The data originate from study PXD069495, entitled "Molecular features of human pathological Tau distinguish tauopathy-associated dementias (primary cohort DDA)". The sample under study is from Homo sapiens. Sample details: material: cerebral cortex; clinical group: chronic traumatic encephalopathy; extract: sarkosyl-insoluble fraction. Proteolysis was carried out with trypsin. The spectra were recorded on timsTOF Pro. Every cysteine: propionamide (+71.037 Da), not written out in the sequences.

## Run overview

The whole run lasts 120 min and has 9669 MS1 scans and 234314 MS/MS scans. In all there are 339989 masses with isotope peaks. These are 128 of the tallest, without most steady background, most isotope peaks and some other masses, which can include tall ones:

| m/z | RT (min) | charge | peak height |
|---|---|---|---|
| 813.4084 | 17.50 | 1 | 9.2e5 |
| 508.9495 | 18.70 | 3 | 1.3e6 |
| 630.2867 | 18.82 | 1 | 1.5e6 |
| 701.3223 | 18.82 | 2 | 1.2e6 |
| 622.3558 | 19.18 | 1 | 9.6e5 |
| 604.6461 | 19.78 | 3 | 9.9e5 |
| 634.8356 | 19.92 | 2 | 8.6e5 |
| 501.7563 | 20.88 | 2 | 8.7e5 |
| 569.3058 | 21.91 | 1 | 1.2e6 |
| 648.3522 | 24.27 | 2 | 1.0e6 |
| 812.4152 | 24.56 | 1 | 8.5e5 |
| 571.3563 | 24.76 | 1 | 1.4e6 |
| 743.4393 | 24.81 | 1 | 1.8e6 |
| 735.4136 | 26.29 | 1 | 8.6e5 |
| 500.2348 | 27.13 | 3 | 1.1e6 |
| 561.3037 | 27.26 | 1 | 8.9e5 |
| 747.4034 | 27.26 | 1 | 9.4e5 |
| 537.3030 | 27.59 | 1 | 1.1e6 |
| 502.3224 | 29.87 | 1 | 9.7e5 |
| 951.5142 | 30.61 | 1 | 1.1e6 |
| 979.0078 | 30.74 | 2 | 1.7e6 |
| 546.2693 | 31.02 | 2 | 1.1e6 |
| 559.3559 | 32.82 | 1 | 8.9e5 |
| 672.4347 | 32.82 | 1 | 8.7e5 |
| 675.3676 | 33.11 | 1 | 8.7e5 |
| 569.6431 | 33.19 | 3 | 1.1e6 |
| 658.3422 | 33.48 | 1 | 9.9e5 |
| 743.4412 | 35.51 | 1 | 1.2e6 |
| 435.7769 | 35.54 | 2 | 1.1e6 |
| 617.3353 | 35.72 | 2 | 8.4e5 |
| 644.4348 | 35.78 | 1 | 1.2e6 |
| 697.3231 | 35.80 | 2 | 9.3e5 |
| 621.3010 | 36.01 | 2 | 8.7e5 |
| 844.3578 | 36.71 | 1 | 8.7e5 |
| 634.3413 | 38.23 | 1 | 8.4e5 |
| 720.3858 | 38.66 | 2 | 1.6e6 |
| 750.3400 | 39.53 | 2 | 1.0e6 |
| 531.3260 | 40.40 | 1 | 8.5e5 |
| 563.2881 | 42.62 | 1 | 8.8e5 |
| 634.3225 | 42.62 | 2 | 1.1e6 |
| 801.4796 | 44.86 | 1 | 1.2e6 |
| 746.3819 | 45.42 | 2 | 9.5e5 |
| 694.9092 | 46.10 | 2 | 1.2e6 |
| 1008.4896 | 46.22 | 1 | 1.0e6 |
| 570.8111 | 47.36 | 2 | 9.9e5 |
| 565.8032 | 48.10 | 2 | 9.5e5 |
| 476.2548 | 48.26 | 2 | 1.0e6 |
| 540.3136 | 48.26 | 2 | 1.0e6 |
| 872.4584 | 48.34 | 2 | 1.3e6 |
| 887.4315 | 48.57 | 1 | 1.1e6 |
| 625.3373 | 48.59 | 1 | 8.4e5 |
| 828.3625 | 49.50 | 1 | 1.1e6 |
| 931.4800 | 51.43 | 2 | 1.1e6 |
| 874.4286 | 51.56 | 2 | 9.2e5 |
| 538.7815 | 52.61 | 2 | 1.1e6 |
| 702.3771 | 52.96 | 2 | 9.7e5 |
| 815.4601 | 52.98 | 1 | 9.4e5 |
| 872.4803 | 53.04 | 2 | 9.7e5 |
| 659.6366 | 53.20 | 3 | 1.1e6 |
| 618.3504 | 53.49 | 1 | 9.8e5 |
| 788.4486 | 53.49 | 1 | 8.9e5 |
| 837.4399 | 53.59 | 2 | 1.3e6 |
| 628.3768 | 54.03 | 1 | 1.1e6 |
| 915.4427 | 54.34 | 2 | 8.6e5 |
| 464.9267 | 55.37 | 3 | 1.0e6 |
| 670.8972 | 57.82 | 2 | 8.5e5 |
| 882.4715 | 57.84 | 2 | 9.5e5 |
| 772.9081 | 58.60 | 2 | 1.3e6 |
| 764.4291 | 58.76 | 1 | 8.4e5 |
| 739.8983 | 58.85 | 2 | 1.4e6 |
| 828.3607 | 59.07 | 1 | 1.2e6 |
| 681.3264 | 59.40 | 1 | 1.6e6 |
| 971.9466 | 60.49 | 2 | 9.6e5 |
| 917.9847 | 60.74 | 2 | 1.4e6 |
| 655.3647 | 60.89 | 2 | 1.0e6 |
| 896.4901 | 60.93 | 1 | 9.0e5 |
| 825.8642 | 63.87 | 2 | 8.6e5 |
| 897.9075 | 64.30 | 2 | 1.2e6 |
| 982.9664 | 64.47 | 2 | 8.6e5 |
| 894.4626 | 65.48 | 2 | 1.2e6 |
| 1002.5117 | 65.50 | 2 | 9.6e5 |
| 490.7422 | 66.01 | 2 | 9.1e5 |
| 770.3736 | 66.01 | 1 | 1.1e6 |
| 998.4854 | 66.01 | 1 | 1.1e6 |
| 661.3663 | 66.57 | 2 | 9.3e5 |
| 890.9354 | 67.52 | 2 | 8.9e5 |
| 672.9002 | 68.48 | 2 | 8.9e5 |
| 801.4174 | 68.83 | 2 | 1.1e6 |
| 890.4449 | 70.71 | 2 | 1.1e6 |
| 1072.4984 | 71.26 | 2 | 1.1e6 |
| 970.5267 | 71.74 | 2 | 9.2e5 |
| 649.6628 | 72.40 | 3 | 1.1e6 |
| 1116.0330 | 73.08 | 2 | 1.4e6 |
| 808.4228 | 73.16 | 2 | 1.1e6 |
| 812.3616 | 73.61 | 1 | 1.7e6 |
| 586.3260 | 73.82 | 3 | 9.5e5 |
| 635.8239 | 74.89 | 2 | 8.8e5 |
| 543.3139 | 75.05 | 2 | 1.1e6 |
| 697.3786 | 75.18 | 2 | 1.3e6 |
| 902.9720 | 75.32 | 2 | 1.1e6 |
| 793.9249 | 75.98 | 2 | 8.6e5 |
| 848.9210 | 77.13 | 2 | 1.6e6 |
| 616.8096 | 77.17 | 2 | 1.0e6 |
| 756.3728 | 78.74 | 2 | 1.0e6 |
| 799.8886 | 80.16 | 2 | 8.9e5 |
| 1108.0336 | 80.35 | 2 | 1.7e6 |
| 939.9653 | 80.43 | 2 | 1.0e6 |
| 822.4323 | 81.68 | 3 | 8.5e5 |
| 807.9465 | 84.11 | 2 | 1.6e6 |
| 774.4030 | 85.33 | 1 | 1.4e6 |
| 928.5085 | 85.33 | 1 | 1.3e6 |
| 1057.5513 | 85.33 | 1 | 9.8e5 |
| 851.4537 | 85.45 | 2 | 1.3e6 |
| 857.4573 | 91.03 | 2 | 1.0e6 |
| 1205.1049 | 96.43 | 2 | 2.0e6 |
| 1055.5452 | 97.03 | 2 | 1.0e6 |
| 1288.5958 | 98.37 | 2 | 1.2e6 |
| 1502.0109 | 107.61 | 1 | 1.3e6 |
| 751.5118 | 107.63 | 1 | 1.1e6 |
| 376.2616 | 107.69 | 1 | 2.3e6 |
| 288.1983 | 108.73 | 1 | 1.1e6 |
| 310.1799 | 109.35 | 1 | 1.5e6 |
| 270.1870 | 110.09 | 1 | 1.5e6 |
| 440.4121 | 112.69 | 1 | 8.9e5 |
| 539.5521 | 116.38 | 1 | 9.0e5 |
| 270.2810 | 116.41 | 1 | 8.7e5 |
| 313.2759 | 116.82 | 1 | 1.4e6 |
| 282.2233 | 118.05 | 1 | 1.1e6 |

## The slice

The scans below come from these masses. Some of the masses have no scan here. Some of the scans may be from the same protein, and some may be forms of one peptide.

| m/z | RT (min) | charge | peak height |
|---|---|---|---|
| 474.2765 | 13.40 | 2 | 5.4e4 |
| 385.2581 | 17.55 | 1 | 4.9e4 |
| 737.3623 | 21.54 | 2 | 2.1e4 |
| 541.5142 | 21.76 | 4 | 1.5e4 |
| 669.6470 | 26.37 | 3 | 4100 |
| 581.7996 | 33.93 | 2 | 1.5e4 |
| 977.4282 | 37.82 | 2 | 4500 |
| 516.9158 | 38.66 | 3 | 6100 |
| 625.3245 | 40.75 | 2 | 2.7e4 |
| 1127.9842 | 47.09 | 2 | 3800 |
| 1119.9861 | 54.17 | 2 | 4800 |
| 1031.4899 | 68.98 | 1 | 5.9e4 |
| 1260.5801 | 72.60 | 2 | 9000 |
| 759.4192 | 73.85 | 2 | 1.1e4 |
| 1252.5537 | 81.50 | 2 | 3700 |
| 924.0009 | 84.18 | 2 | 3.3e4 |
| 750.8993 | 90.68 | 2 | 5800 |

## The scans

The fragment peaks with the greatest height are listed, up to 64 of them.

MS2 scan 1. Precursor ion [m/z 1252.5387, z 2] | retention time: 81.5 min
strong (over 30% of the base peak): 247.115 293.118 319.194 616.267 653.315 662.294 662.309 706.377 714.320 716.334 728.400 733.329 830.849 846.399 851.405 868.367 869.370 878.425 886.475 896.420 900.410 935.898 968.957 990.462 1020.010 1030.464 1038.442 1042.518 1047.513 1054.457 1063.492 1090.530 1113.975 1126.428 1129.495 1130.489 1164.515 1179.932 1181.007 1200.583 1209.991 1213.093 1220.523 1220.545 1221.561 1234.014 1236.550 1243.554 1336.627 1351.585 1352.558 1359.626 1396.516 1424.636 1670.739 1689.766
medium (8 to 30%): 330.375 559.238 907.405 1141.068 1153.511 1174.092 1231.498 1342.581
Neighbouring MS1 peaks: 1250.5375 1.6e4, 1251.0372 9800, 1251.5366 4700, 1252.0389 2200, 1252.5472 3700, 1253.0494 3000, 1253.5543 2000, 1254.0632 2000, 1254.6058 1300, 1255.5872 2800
Assignments: 662.294 y6; 733.329 y7; 1220.545 y12; 1351.585 y13; 1129.495 y20^2; 247.115 b2; 868.367 b7; 1054.457 b8; 1153.511 b9; 1424.636 b12-18; 1243.554 precursor-18^2; 869.370 b7 13C
Peptide matches:
  M(ox)VEYLTDWVMGTSNQAADDDVK, 90%
Protein: Neurofibromin (NF1, P21359)

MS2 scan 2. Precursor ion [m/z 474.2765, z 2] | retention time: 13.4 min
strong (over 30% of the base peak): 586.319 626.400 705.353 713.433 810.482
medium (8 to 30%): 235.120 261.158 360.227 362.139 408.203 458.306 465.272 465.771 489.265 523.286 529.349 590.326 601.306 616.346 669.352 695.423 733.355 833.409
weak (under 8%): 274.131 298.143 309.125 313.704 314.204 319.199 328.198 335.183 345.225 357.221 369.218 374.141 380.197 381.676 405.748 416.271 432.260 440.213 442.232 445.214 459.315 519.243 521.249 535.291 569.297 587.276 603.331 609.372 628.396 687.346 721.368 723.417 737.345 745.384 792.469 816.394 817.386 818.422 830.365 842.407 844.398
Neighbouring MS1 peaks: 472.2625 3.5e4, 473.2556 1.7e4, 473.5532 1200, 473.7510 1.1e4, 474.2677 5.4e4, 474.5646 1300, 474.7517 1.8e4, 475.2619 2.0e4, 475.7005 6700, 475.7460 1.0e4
Assignments: 345.225 y3; 458.306 y4; 529.349 y5; 626.400 y6; 313.704 y6^2; 713.433 y7; 357.221 y7^2; 810.482 y8; 405.748 y8^2; 235.120 b2; 603.331 b6; 328.198 y3-17; 609.372 y6-17; 695.423 y7-18; 792.469 y8-18; 465.272 precursor-18^2; 369.218 internal-SPAI
Peptide matches:
  HPSPAIVAR, 99%
Protein: Neurofibromin (NF1, P21359)

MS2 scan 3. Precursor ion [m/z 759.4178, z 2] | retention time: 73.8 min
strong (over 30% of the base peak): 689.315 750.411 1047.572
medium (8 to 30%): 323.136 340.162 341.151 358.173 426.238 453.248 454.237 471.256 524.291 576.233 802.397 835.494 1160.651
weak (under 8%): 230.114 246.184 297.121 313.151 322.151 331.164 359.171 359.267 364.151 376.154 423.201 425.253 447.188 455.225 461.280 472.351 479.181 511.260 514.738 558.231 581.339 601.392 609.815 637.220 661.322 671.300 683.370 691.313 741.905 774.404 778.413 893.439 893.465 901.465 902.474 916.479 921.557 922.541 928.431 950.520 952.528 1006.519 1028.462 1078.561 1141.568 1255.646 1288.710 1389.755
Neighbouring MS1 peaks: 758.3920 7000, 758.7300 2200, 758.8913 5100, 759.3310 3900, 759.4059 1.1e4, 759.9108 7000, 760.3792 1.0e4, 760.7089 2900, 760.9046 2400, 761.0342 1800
Assignments: 246.184 y2; 359.267 y3; 472.351 y4; 601.392 y5; 835.494 y7; 950.520 y8; 1047.572 y9; 524.291 y9^2; 1160.651 y10; 1288.710 y11; 1389.755 y12; 230.114 b2; 358.173 b3; 471.256 b4; 340.162 b3-18; 341.151 b3-17; 453.248 b4-18; 454.237 b4-17; 1028.462 b9-18; 1141.568 b10-18; 750.411 precursor-18^2; 364.151 internal-YAE; 376.154 internal-PDY; 447.188 internal-PDYA; 479.181 internal-DYAE; 576.233 internal-PDYAE; 689.315 internal-PDYAEL
Peptide matches:
  QTQIPDYAELIVK, 99%
Protein: Neurofibromin (NF1, P21359)

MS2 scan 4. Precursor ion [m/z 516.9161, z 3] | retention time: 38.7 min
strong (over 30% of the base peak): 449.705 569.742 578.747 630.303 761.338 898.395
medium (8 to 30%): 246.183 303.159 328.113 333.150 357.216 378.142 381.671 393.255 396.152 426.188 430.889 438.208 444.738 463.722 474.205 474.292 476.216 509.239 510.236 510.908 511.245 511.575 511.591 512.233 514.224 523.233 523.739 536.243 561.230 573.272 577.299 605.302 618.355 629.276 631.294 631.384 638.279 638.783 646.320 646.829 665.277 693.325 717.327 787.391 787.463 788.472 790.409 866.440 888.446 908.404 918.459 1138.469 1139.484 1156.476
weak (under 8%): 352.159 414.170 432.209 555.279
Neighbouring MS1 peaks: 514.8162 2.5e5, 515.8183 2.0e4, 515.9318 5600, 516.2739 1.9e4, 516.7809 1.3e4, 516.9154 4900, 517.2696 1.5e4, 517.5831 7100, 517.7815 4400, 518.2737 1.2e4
Assignments: 246.183 y2; 393.255 y3; 866.440 y7; 577.299 y9^2; 430.889 y10^3; 396.152 b3; 1156.476 b9; 578.747 b9^2; 605.302 y5-17; 378.142 b3-18; 665.277 b5-18; 333.150 b5-18^2; 381.671 b6-18^2; 512.233 b8-18^2; 1138.469 b9-18; 569.742 b9-18^2; 510.908 precursor-18^3; 511.245 precursor-17^3; 476.216 internal-NDFV; 511.575 precursor-17^3 13C
Peptide matches:
  EEHMRPFNDFVK, 90%
Protein: Neurofibromin (NF1, P21359)

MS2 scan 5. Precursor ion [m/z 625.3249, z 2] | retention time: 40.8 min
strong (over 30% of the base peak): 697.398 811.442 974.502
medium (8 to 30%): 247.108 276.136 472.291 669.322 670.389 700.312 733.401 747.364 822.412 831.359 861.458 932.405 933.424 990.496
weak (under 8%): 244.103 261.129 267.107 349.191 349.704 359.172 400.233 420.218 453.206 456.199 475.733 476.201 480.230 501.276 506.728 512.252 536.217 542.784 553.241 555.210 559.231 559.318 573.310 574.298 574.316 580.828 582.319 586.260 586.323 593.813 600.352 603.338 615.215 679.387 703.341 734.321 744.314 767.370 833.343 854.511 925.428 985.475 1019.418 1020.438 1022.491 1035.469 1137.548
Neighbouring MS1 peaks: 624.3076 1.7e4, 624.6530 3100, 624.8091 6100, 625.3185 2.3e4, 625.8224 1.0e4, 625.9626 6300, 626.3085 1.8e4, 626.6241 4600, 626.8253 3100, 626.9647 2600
Assignments: 400.233 y3; 600.352 y5; 697.398 y6; 811.442 y7; 974.502 y8; 276.136 b2; 553.241 b4; 679.387 y6-18; 542.784 y9-18^2; 536.217 b4-17
Peptide matches:
  FQYNPSLQPR, 99%
Protein: Neurofibromin (NF1, P21359)

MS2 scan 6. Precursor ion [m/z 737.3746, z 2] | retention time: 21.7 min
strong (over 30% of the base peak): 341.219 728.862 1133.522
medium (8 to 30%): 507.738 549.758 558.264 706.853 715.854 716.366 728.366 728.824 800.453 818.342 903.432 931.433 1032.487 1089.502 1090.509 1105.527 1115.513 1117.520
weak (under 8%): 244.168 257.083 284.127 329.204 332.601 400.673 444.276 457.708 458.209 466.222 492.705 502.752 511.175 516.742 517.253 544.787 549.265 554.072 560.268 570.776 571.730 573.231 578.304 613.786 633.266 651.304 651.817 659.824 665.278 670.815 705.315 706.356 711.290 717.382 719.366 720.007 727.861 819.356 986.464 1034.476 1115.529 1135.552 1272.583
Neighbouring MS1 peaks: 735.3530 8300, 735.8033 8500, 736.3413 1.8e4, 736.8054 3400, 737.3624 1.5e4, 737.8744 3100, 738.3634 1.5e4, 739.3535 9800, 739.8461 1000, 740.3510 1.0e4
Assignments: 244.168 y2; 341.219 y3; 800.453 y8; 818.342 b7; 931.433 b8; 466.222 b8^2; 1032.487 b9; 516.742 b9^2; 1133.522 b10; 400.673 b7-18^2; 457.708 b8-17^2; 507.738 b9-18^2; 1115.513 b10-18; 558.264 b10-18^2; 903.432 a8; 1105.527 a10; 728.366 precursor-18^2; 728.862 precursor-17^2; 458.209 b8-17^2 13C
Peptide matches:
  RQEMESGITTPPK, 99%
Protein: Neurofibromin (NF1, P21359)

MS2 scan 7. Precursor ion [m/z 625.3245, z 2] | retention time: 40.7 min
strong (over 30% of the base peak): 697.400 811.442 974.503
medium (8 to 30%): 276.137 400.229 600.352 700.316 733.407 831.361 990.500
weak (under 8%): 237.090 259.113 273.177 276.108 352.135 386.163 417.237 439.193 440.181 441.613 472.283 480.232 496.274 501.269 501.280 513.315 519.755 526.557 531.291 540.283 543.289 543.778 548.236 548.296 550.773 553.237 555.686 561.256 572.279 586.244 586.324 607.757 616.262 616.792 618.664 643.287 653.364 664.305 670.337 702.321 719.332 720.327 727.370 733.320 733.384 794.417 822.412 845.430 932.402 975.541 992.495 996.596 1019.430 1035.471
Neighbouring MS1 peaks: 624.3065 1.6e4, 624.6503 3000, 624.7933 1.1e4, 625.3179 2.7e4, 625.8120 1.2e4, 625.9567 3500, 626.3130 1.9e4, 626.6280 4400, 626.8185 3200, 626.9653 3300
Same precursor as scan 5 and at about the same time. Shared peaks include scan 5's b2, b4, y3, y5, y6, y7 and y8.
Assignments: 400.229 y3; 513.315 y4; 600.352 y5; 697.400 y6; 811.442 y7; 974.503 y8; 276.137 b2; 439.193 b3; 553.237 b4; 794.417 y7-17
Peptide matches:
  FQYNPSLQPR, 99%
Protein: Neurofibromin (NF1, P21359)

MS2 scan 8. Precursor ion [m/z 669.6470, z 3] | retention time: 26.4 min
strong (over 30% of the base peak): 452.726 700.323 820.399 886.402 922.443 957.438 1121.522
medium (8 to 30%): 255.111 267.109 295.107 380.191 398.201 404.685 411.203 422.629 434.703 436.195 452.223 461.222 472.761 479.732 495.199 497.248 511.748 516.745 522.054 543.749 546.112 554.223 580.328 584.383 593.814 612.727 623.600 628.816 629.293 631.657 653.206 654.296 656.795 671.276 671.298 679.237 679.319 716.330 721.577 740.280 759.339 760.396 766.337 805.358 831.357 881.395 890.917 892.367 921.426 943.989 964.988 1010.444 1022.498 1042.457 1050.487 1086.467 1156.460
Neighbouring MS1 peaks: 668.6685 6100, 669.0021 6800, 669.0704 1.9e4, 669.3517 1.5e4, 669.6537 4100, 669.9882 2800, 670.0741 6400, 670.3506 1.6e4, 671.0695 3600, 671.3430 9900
Assignments: 700.323 y6; 886.402 y7; 957.438 y8; 1086.467 y9; 543.749 y9^2; 380.191 b3; 820.399 b8; 921.426 b9; 461.222 b9^2; 1050.487 b10; 1121.522 b11; 654.296 b12^2; 434.703 y7-18^2; 671.298 y12-17^2; 805.358 y15-18^2; 452.223 b9-18^2; 516.745 b10-18^2
Peptide matches:
  IEHPTAGNTEAWEDTHAK, 90%
Protein: Neurofibromin (NF1, P21359)

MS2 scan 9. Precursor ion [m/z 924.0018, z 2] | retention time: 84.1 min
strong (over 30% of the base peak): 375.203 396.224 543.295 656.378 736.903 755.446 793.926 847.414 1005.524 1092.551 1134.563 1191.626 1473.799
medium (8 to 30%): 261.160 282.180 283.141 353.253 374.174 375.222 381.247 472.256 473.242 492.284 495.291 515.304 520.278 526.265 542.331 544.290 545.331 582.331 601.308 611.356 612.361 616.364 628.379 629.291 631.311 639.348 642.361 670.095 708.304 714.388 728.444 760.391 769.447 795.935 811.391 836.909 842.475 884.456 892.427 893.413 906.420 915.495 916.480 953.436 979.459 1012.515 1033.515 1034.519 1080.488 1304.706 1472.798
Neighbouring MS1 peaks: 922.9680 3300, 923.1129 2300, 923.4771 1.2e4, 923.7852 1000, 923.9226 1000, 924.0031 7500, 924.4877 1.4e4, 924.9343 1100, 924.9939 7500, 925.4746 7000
Assignments: 375.222 y3; 545.331 y5; 616.364 y6; 1005.524 y9; 1092.551 y10; 1191.626 y11; 1304.706 y12; 736.903 y14^2; 793.926 y15^2; 261.160 b2; 375.203 b3; 472.256 b4; 543.295 b5; 656.378 b6; 755.446 b7; 842.475 b8; 526.265 b5-17; 639.348 b6-17; 628.379 a6; 915.495 precursor-17^2; 282.180 internal-PAI; 283.141 internal-NPA; 381.247 internal-PAIV; 396.224 internal-INPA; 631.311 internal-PYEAGI
Peptide matches:
  FINPAIVSPYEAGILDK, 99%
Protein: Neurofibromin (NF1, P21359)
Probable second peptide in the scan: VLMEQLTSVSEELDVR [z=2] - 473.242 b4; 714.388 b6; 847.414 y7; 1033.515 y9; 1134.563 y10

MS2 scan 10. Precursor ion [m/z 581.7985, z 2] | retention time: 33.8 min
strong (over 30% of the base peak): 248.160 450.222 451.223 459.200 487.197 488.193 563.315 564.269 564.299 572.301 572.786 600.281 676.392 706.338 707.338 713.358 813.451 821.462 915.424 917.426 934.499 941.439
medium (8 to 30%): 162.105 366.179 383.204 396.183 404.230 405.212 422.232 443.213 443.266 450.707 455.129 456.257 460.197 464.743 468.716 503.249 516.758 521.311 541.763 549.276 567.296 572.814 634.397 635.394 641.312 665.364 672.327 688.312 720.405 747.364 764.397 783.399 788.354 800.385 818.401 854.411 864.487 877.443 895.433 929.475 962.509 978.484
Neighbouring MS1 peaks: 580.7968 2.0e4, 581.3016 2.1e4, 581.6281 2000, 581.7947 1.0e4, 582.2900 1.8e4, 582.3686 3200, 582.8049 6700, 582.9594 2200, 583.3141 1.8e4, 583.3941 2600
Assignments: 248.160 y2; 450.222 y4; 676.392 y6; 813.451 y7; 464.743 y8^2; 487.197 b4; 600.281 b5; 915.424 b8; 459.200 a4; 572.786 precursor-18^2; 366.179 internal-DHL
Peptide matches:
  SFDHLISDTK, 99%
Protein: Neurofibromin (NF1, P21359)

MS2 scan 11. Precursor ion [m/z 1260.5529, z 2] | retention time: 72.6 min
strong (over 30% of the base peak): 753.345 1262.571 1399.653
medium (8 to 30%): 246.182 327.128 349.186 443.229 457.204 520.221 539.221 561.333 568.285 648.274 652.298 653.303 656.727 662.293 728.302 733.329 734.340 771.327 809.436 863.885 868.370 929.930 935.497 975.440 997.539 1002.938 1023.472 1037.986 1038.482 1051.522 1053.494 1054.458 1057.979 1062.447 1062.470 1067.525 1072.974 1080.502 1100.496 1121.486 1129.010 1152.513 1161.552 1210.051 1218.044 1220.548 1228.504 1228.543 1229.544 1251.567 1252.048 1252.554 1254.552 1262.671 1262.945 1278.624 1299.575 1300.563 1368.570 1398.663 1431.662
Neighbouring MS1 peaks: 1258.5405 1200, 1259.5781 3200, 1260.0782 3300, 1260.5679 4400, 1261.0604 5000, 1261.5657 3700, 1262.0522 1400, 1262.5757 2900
Against scan 1, the neutral mass is about 16.03 Da heavier. The peaks in common include that scan's b7, b8, y6, y7 and y12.
Assignments: 246.182 y2; 662.293 y6; 733.329 y7; 975.440 y9; 1062.470 y10; 1220.548 y12; 1072.974 y19^2; 539.221 b4; 652.298 b5; 753.345 b6; 868.370 b7; 1054.458 b8; 1300.563 b10; 1228.543 precursor-64^2; 1251.567 precursor-18^2; 1252.048 precursor-17^2; 1252.554 precursor-17^2 13C
Peptide matches:
  M(ox)VEYLTDWVM(ox)GTSNQAADDDVK, 99%
Protein: Neurofibromin (NF1, P21359)

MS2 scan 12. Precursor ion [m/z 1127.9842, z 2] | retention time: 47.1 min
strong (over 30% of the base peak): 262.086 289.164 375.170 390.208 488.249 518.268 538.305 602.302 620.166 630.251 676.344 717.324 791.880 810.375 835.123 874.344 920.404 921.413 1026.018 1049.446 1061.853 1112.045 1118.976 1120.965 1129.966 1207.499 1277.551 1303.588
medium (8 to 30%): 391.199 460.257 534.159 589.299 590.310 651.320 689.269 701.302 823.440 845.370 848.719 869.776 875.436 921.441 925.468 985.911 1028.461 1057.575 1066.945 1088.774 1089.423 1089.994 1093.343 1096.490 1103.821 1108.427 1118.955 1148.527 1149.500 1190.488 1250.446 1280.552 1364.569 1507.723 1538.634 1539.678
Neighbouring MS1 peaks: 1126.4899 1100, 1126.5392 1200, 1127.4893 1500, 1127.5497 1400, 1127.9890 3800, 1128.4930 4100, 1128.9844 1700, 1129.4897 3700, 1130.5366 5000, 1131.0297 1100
Assignments: 289.164 y3; 390.208 y4; 518.268 y5; 589.299 y6; 676.344 y7; 920.404 y9; 1049.446 y10; 1148.527 y11; 1277.551 y12; 1364.569 y13; 1538.634 y14; 262.086 b2; 375.170 b3; 488.249 b4; 602.302 b5; 717.324 b6; 874.344 b7-17; 1089.423 b9-18; 460.257 a4; 1118.976 precursor-18^2; 921.413 y9 13C
Peptide matches:
  M(ox)NLLNDCSEVEDESAQTGGR, 99%
Protein: Neurofibromin (NF1, P21359)

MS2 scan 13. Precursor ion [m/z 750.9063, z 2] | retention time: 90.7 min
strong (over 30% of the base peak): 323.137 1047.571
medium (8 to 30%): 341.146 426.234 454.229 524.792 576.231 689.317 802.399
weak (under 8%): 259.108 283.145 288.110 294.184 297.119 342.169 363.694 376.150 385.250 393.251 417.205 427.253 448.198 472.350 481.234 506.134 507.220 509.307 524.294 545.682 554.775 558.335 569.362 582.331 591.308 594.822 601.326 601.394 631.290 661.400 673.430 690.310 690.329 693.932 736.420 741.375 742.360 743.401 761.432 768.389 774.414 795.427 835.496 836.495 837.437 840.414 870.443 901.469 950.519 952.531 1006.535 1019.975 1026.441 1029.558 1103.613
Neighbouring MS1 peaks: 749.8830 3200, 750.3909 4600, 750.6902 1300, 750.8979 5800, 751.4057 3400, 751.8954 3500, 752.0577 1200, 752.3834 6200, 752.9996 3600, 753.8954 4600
Relative to scan 3, this peptide measures about 17.02 Da lighter. The peaks in common include scan 3's y4, y5, y7, y8, y9 and y9^2. Moved by the same mass: that scan's b3 to 341.146, b4 to 454.229.
Assignments: 472.350 y4; 601.394 y5; 835.496 y7; 950.519 y8; 1047.571 y9; 524.294 y9^2; 341.146 b3; 454.229 b4; 1029.558 y9-18; 323.137 b3-18; 426.234 a4; 376.150 internal-PDY; 427.253 internal-AELI; 576.231 internal-PDYAE; 689.317 internal-PDYAEL; 524.792 y9^2 13C; 836.495 y7 13C
Peptide matches:
  (pyro)-QTQIPDYAELIVK, 99%
Protein: Neurofibromin (NF1, P21359)

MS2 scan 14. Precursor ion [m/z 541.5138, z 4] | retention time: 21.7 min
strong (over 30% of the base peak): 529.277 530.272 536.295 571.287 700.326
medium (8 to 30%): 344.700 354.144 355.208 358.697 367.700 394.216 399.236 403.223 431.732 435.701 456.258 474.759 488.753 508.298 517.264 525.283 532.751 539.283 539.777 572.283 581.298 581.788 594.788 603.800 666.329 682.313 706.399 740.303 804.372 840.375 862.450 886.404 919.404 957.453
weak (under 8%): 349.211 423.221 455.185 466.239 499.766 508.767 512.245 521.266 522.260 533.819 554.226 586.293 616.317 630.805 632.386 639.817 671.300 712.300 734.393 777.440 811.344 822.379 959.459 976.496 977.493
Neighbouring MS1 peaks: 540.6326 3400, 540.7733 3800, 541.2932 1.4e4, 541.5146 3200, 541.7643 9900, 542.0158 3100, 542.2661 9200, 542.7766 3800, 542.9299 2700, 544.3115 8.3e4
Against scan 8, the neutral mass is about 156.11 Da heavier. Recurring here: that scan's y6, y7 and y8. Shifted by that mass, divided by the ion's charge: scan 8's b3 to 536.295 (b4 here), b8 to 976.496 (b9 here), b9^2 to 539.283 (b10^2 here).
Assignments: 355.208 y3; 456.258 y4; 571.287 y5; 700.326 y6; 886.404 y7; 957.453 y8; 399.236 b3; 536.295 b4; 734.393 b6; 367.700 b6^2; 403.223 b7^2; 862.450 b8; 431.732 b8^2; 976.496 b9; 488.753 b9^2; 539.283 b10^2; 603.800 b11^2; 682.313 y6-18; 671.300 y12-17^2; 616.317 b5-17; 358.697 b6-18^2; 394.216 b7-18^2; 423.221 b8-17^2; 959.459 b9-17; 530.272 b10-18^2; 594.788 b11-18^2; 630.805 b12-17^2; 508.298 a4; 706.399 a6; 354.144 internal-DTH; 977.493 b9 13C
Peptide matches:
  RIEHPTAGNTEAWEDTHAK, 99%
Protein: Neurofibromin (NF1, P21359)

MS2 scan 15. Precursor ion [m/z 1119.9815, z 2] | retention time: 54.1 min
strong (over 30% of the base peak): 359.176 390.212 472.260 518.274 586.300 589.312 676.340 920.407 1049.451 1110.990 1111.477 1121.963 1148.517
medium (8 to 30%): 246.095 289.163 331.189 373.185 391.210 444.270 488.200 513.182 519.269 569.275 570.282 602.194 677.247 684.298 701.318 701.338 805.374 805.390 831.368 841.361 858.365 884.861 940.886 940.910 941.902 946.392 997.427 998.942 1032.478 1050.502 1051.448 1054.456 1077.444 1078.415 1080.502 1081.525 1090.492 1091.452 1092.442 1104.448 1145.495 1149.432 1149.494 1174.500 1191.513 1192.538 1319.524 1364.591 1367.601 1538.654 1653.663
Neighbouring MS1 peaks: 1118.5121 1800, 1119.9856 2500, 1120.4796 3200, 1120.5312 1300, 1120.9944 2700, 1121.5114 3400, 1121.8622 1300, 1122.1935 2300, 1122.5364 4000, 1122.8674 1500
Compared with scan 12, this peptide measures about 16.01 Da lighter. Recurring here: scan 12's y5, y6, y7, y9, y10, y11, y13 and y14. Moved by the same mass: scan 12's b5 to 586.300.
Assignments: 289.163 y3; 390.212 y4; 518.274 y5; 589.312 y6; 676.340 y7; 805.374 y8; 920.407 y9; 1049.451 y10; 1148.517 y11; 1364.591 y13; 1538.654 y14; 1653.663 y15; 940.910 y17^2; 997.427 y18^2; 1054.456 y19^2; 246.095 b2; 359.176 b3; 472.260 b4; 586.300 b5; 701.338 b6; 1091.452 b9; 373.185 y4-17; 569.275 b5-17; 684.298 b6-17; 858.365 b7-17; 1110.990 precursor-18^2; 1111.477 precursor-17^2
Peptide matches:
  MNLLNDCSEVEDESAQTGGR, 99%
Protein: Neurofibromin (NF1, P21359)

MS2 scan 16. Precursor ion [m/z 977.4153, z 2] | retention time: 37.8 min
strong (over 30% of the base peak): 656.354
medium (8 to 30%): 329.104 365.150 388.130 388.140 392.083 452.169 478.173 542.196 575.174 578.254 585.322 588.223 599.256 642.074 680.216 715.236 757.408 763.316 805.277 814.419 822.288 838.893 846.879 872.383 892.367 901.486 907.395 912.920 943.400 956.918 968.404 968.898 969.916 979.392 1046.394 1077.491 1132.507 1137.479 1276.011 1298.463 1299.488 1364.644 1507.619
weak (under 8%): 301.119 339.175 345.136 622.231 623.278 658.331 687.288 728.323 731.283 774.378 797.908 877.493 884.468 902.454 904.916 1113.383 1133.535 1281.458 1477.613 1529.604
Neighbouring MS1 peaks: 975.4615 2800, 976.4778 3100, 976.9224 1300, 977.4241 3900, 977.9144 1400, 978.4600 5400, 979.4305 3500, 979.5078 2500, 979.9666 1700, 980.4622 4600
Assignments: 656.354 y5; 757.408 y6; 814.419 y7; 1132.507 y10; 680.216 b7; 822.288 b9; 1298.463 b14; 329.104 b4-18; 575.174 b6-18; 805.277 b9-17; 1281.458 b14-17; 968.404 precursor-18^2; 968.898 precursor-17^2
Peptide matches:
  GN(deam)SSMDSAAGCSGTPPICR, 80%
  none of these, 20%
Protein: Neurofibromin (NF1, P21359), if the peptide is right

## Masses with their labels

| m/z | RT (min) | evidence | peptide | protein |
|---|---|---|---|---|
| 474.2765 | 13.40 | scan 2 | HPSPAIVAR | NF1 |
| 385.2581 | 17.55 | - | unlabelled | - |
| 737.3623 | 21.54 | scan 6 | RQEMESGITTPPK | NF1 |
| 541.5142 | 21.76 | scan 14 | RIEHPTAGNTEAWEDTHAK | NF1 |
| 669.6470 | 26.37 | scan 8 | IEHPTAGNTEAWEDTHAK | NF1 |
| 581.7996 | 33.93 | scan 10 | SFDHLISDTK | NF1 |
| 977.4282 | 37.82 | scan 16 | GN(deam)SSMDSAAGCSGTPPICR (uncertain) | NF1, if the peptide is right |
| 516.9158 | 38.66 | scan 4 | EEHMRPFNDFVK | NF1 |
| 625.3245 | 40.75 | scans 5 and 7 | FQYNPSLQPR | NF1 |
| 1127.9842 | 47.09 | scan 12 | M(ox)NLLNDCSEVEDESAQTGGR | NF1 |
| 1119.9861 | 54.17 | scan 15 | MNLLNDCSEVEDESAQTGGR | NF1 |
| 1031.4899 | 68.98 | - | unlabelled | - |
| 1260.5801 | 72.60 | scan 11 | M(ox)VEYLTDWVM(ox)GTSNQAADDDVK | NF1 |
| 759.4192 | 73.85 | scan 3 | QTQIPDYAELIVK | NF1 |
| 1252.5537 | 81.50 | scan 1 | M(ox)VEYLTDWVMGTSNQAADDDVK | NF1 |
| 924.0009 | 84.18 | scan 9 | FINPAIVSPYEAGILDK | NF1 |
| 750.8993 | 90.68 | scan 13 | (pyro)-QTQIPDYAELIVK | NF1 |

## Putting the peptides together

- Scans 1, 2, 3, 4, 5, 6, 7, 8, 9, 10, 11, 12, 13, 14 and 15: 11 peptides of Neurofibromin (NF1, P21359). These scans cover residues 765-783, 1041-1062, 1111-1130, 1413-1429, 1458-1469, 2238-2247, 2400-2408, 2543-2552, 2556-2568 and 2721-2733 of its 2839 residues. Scan 16 may belong here too.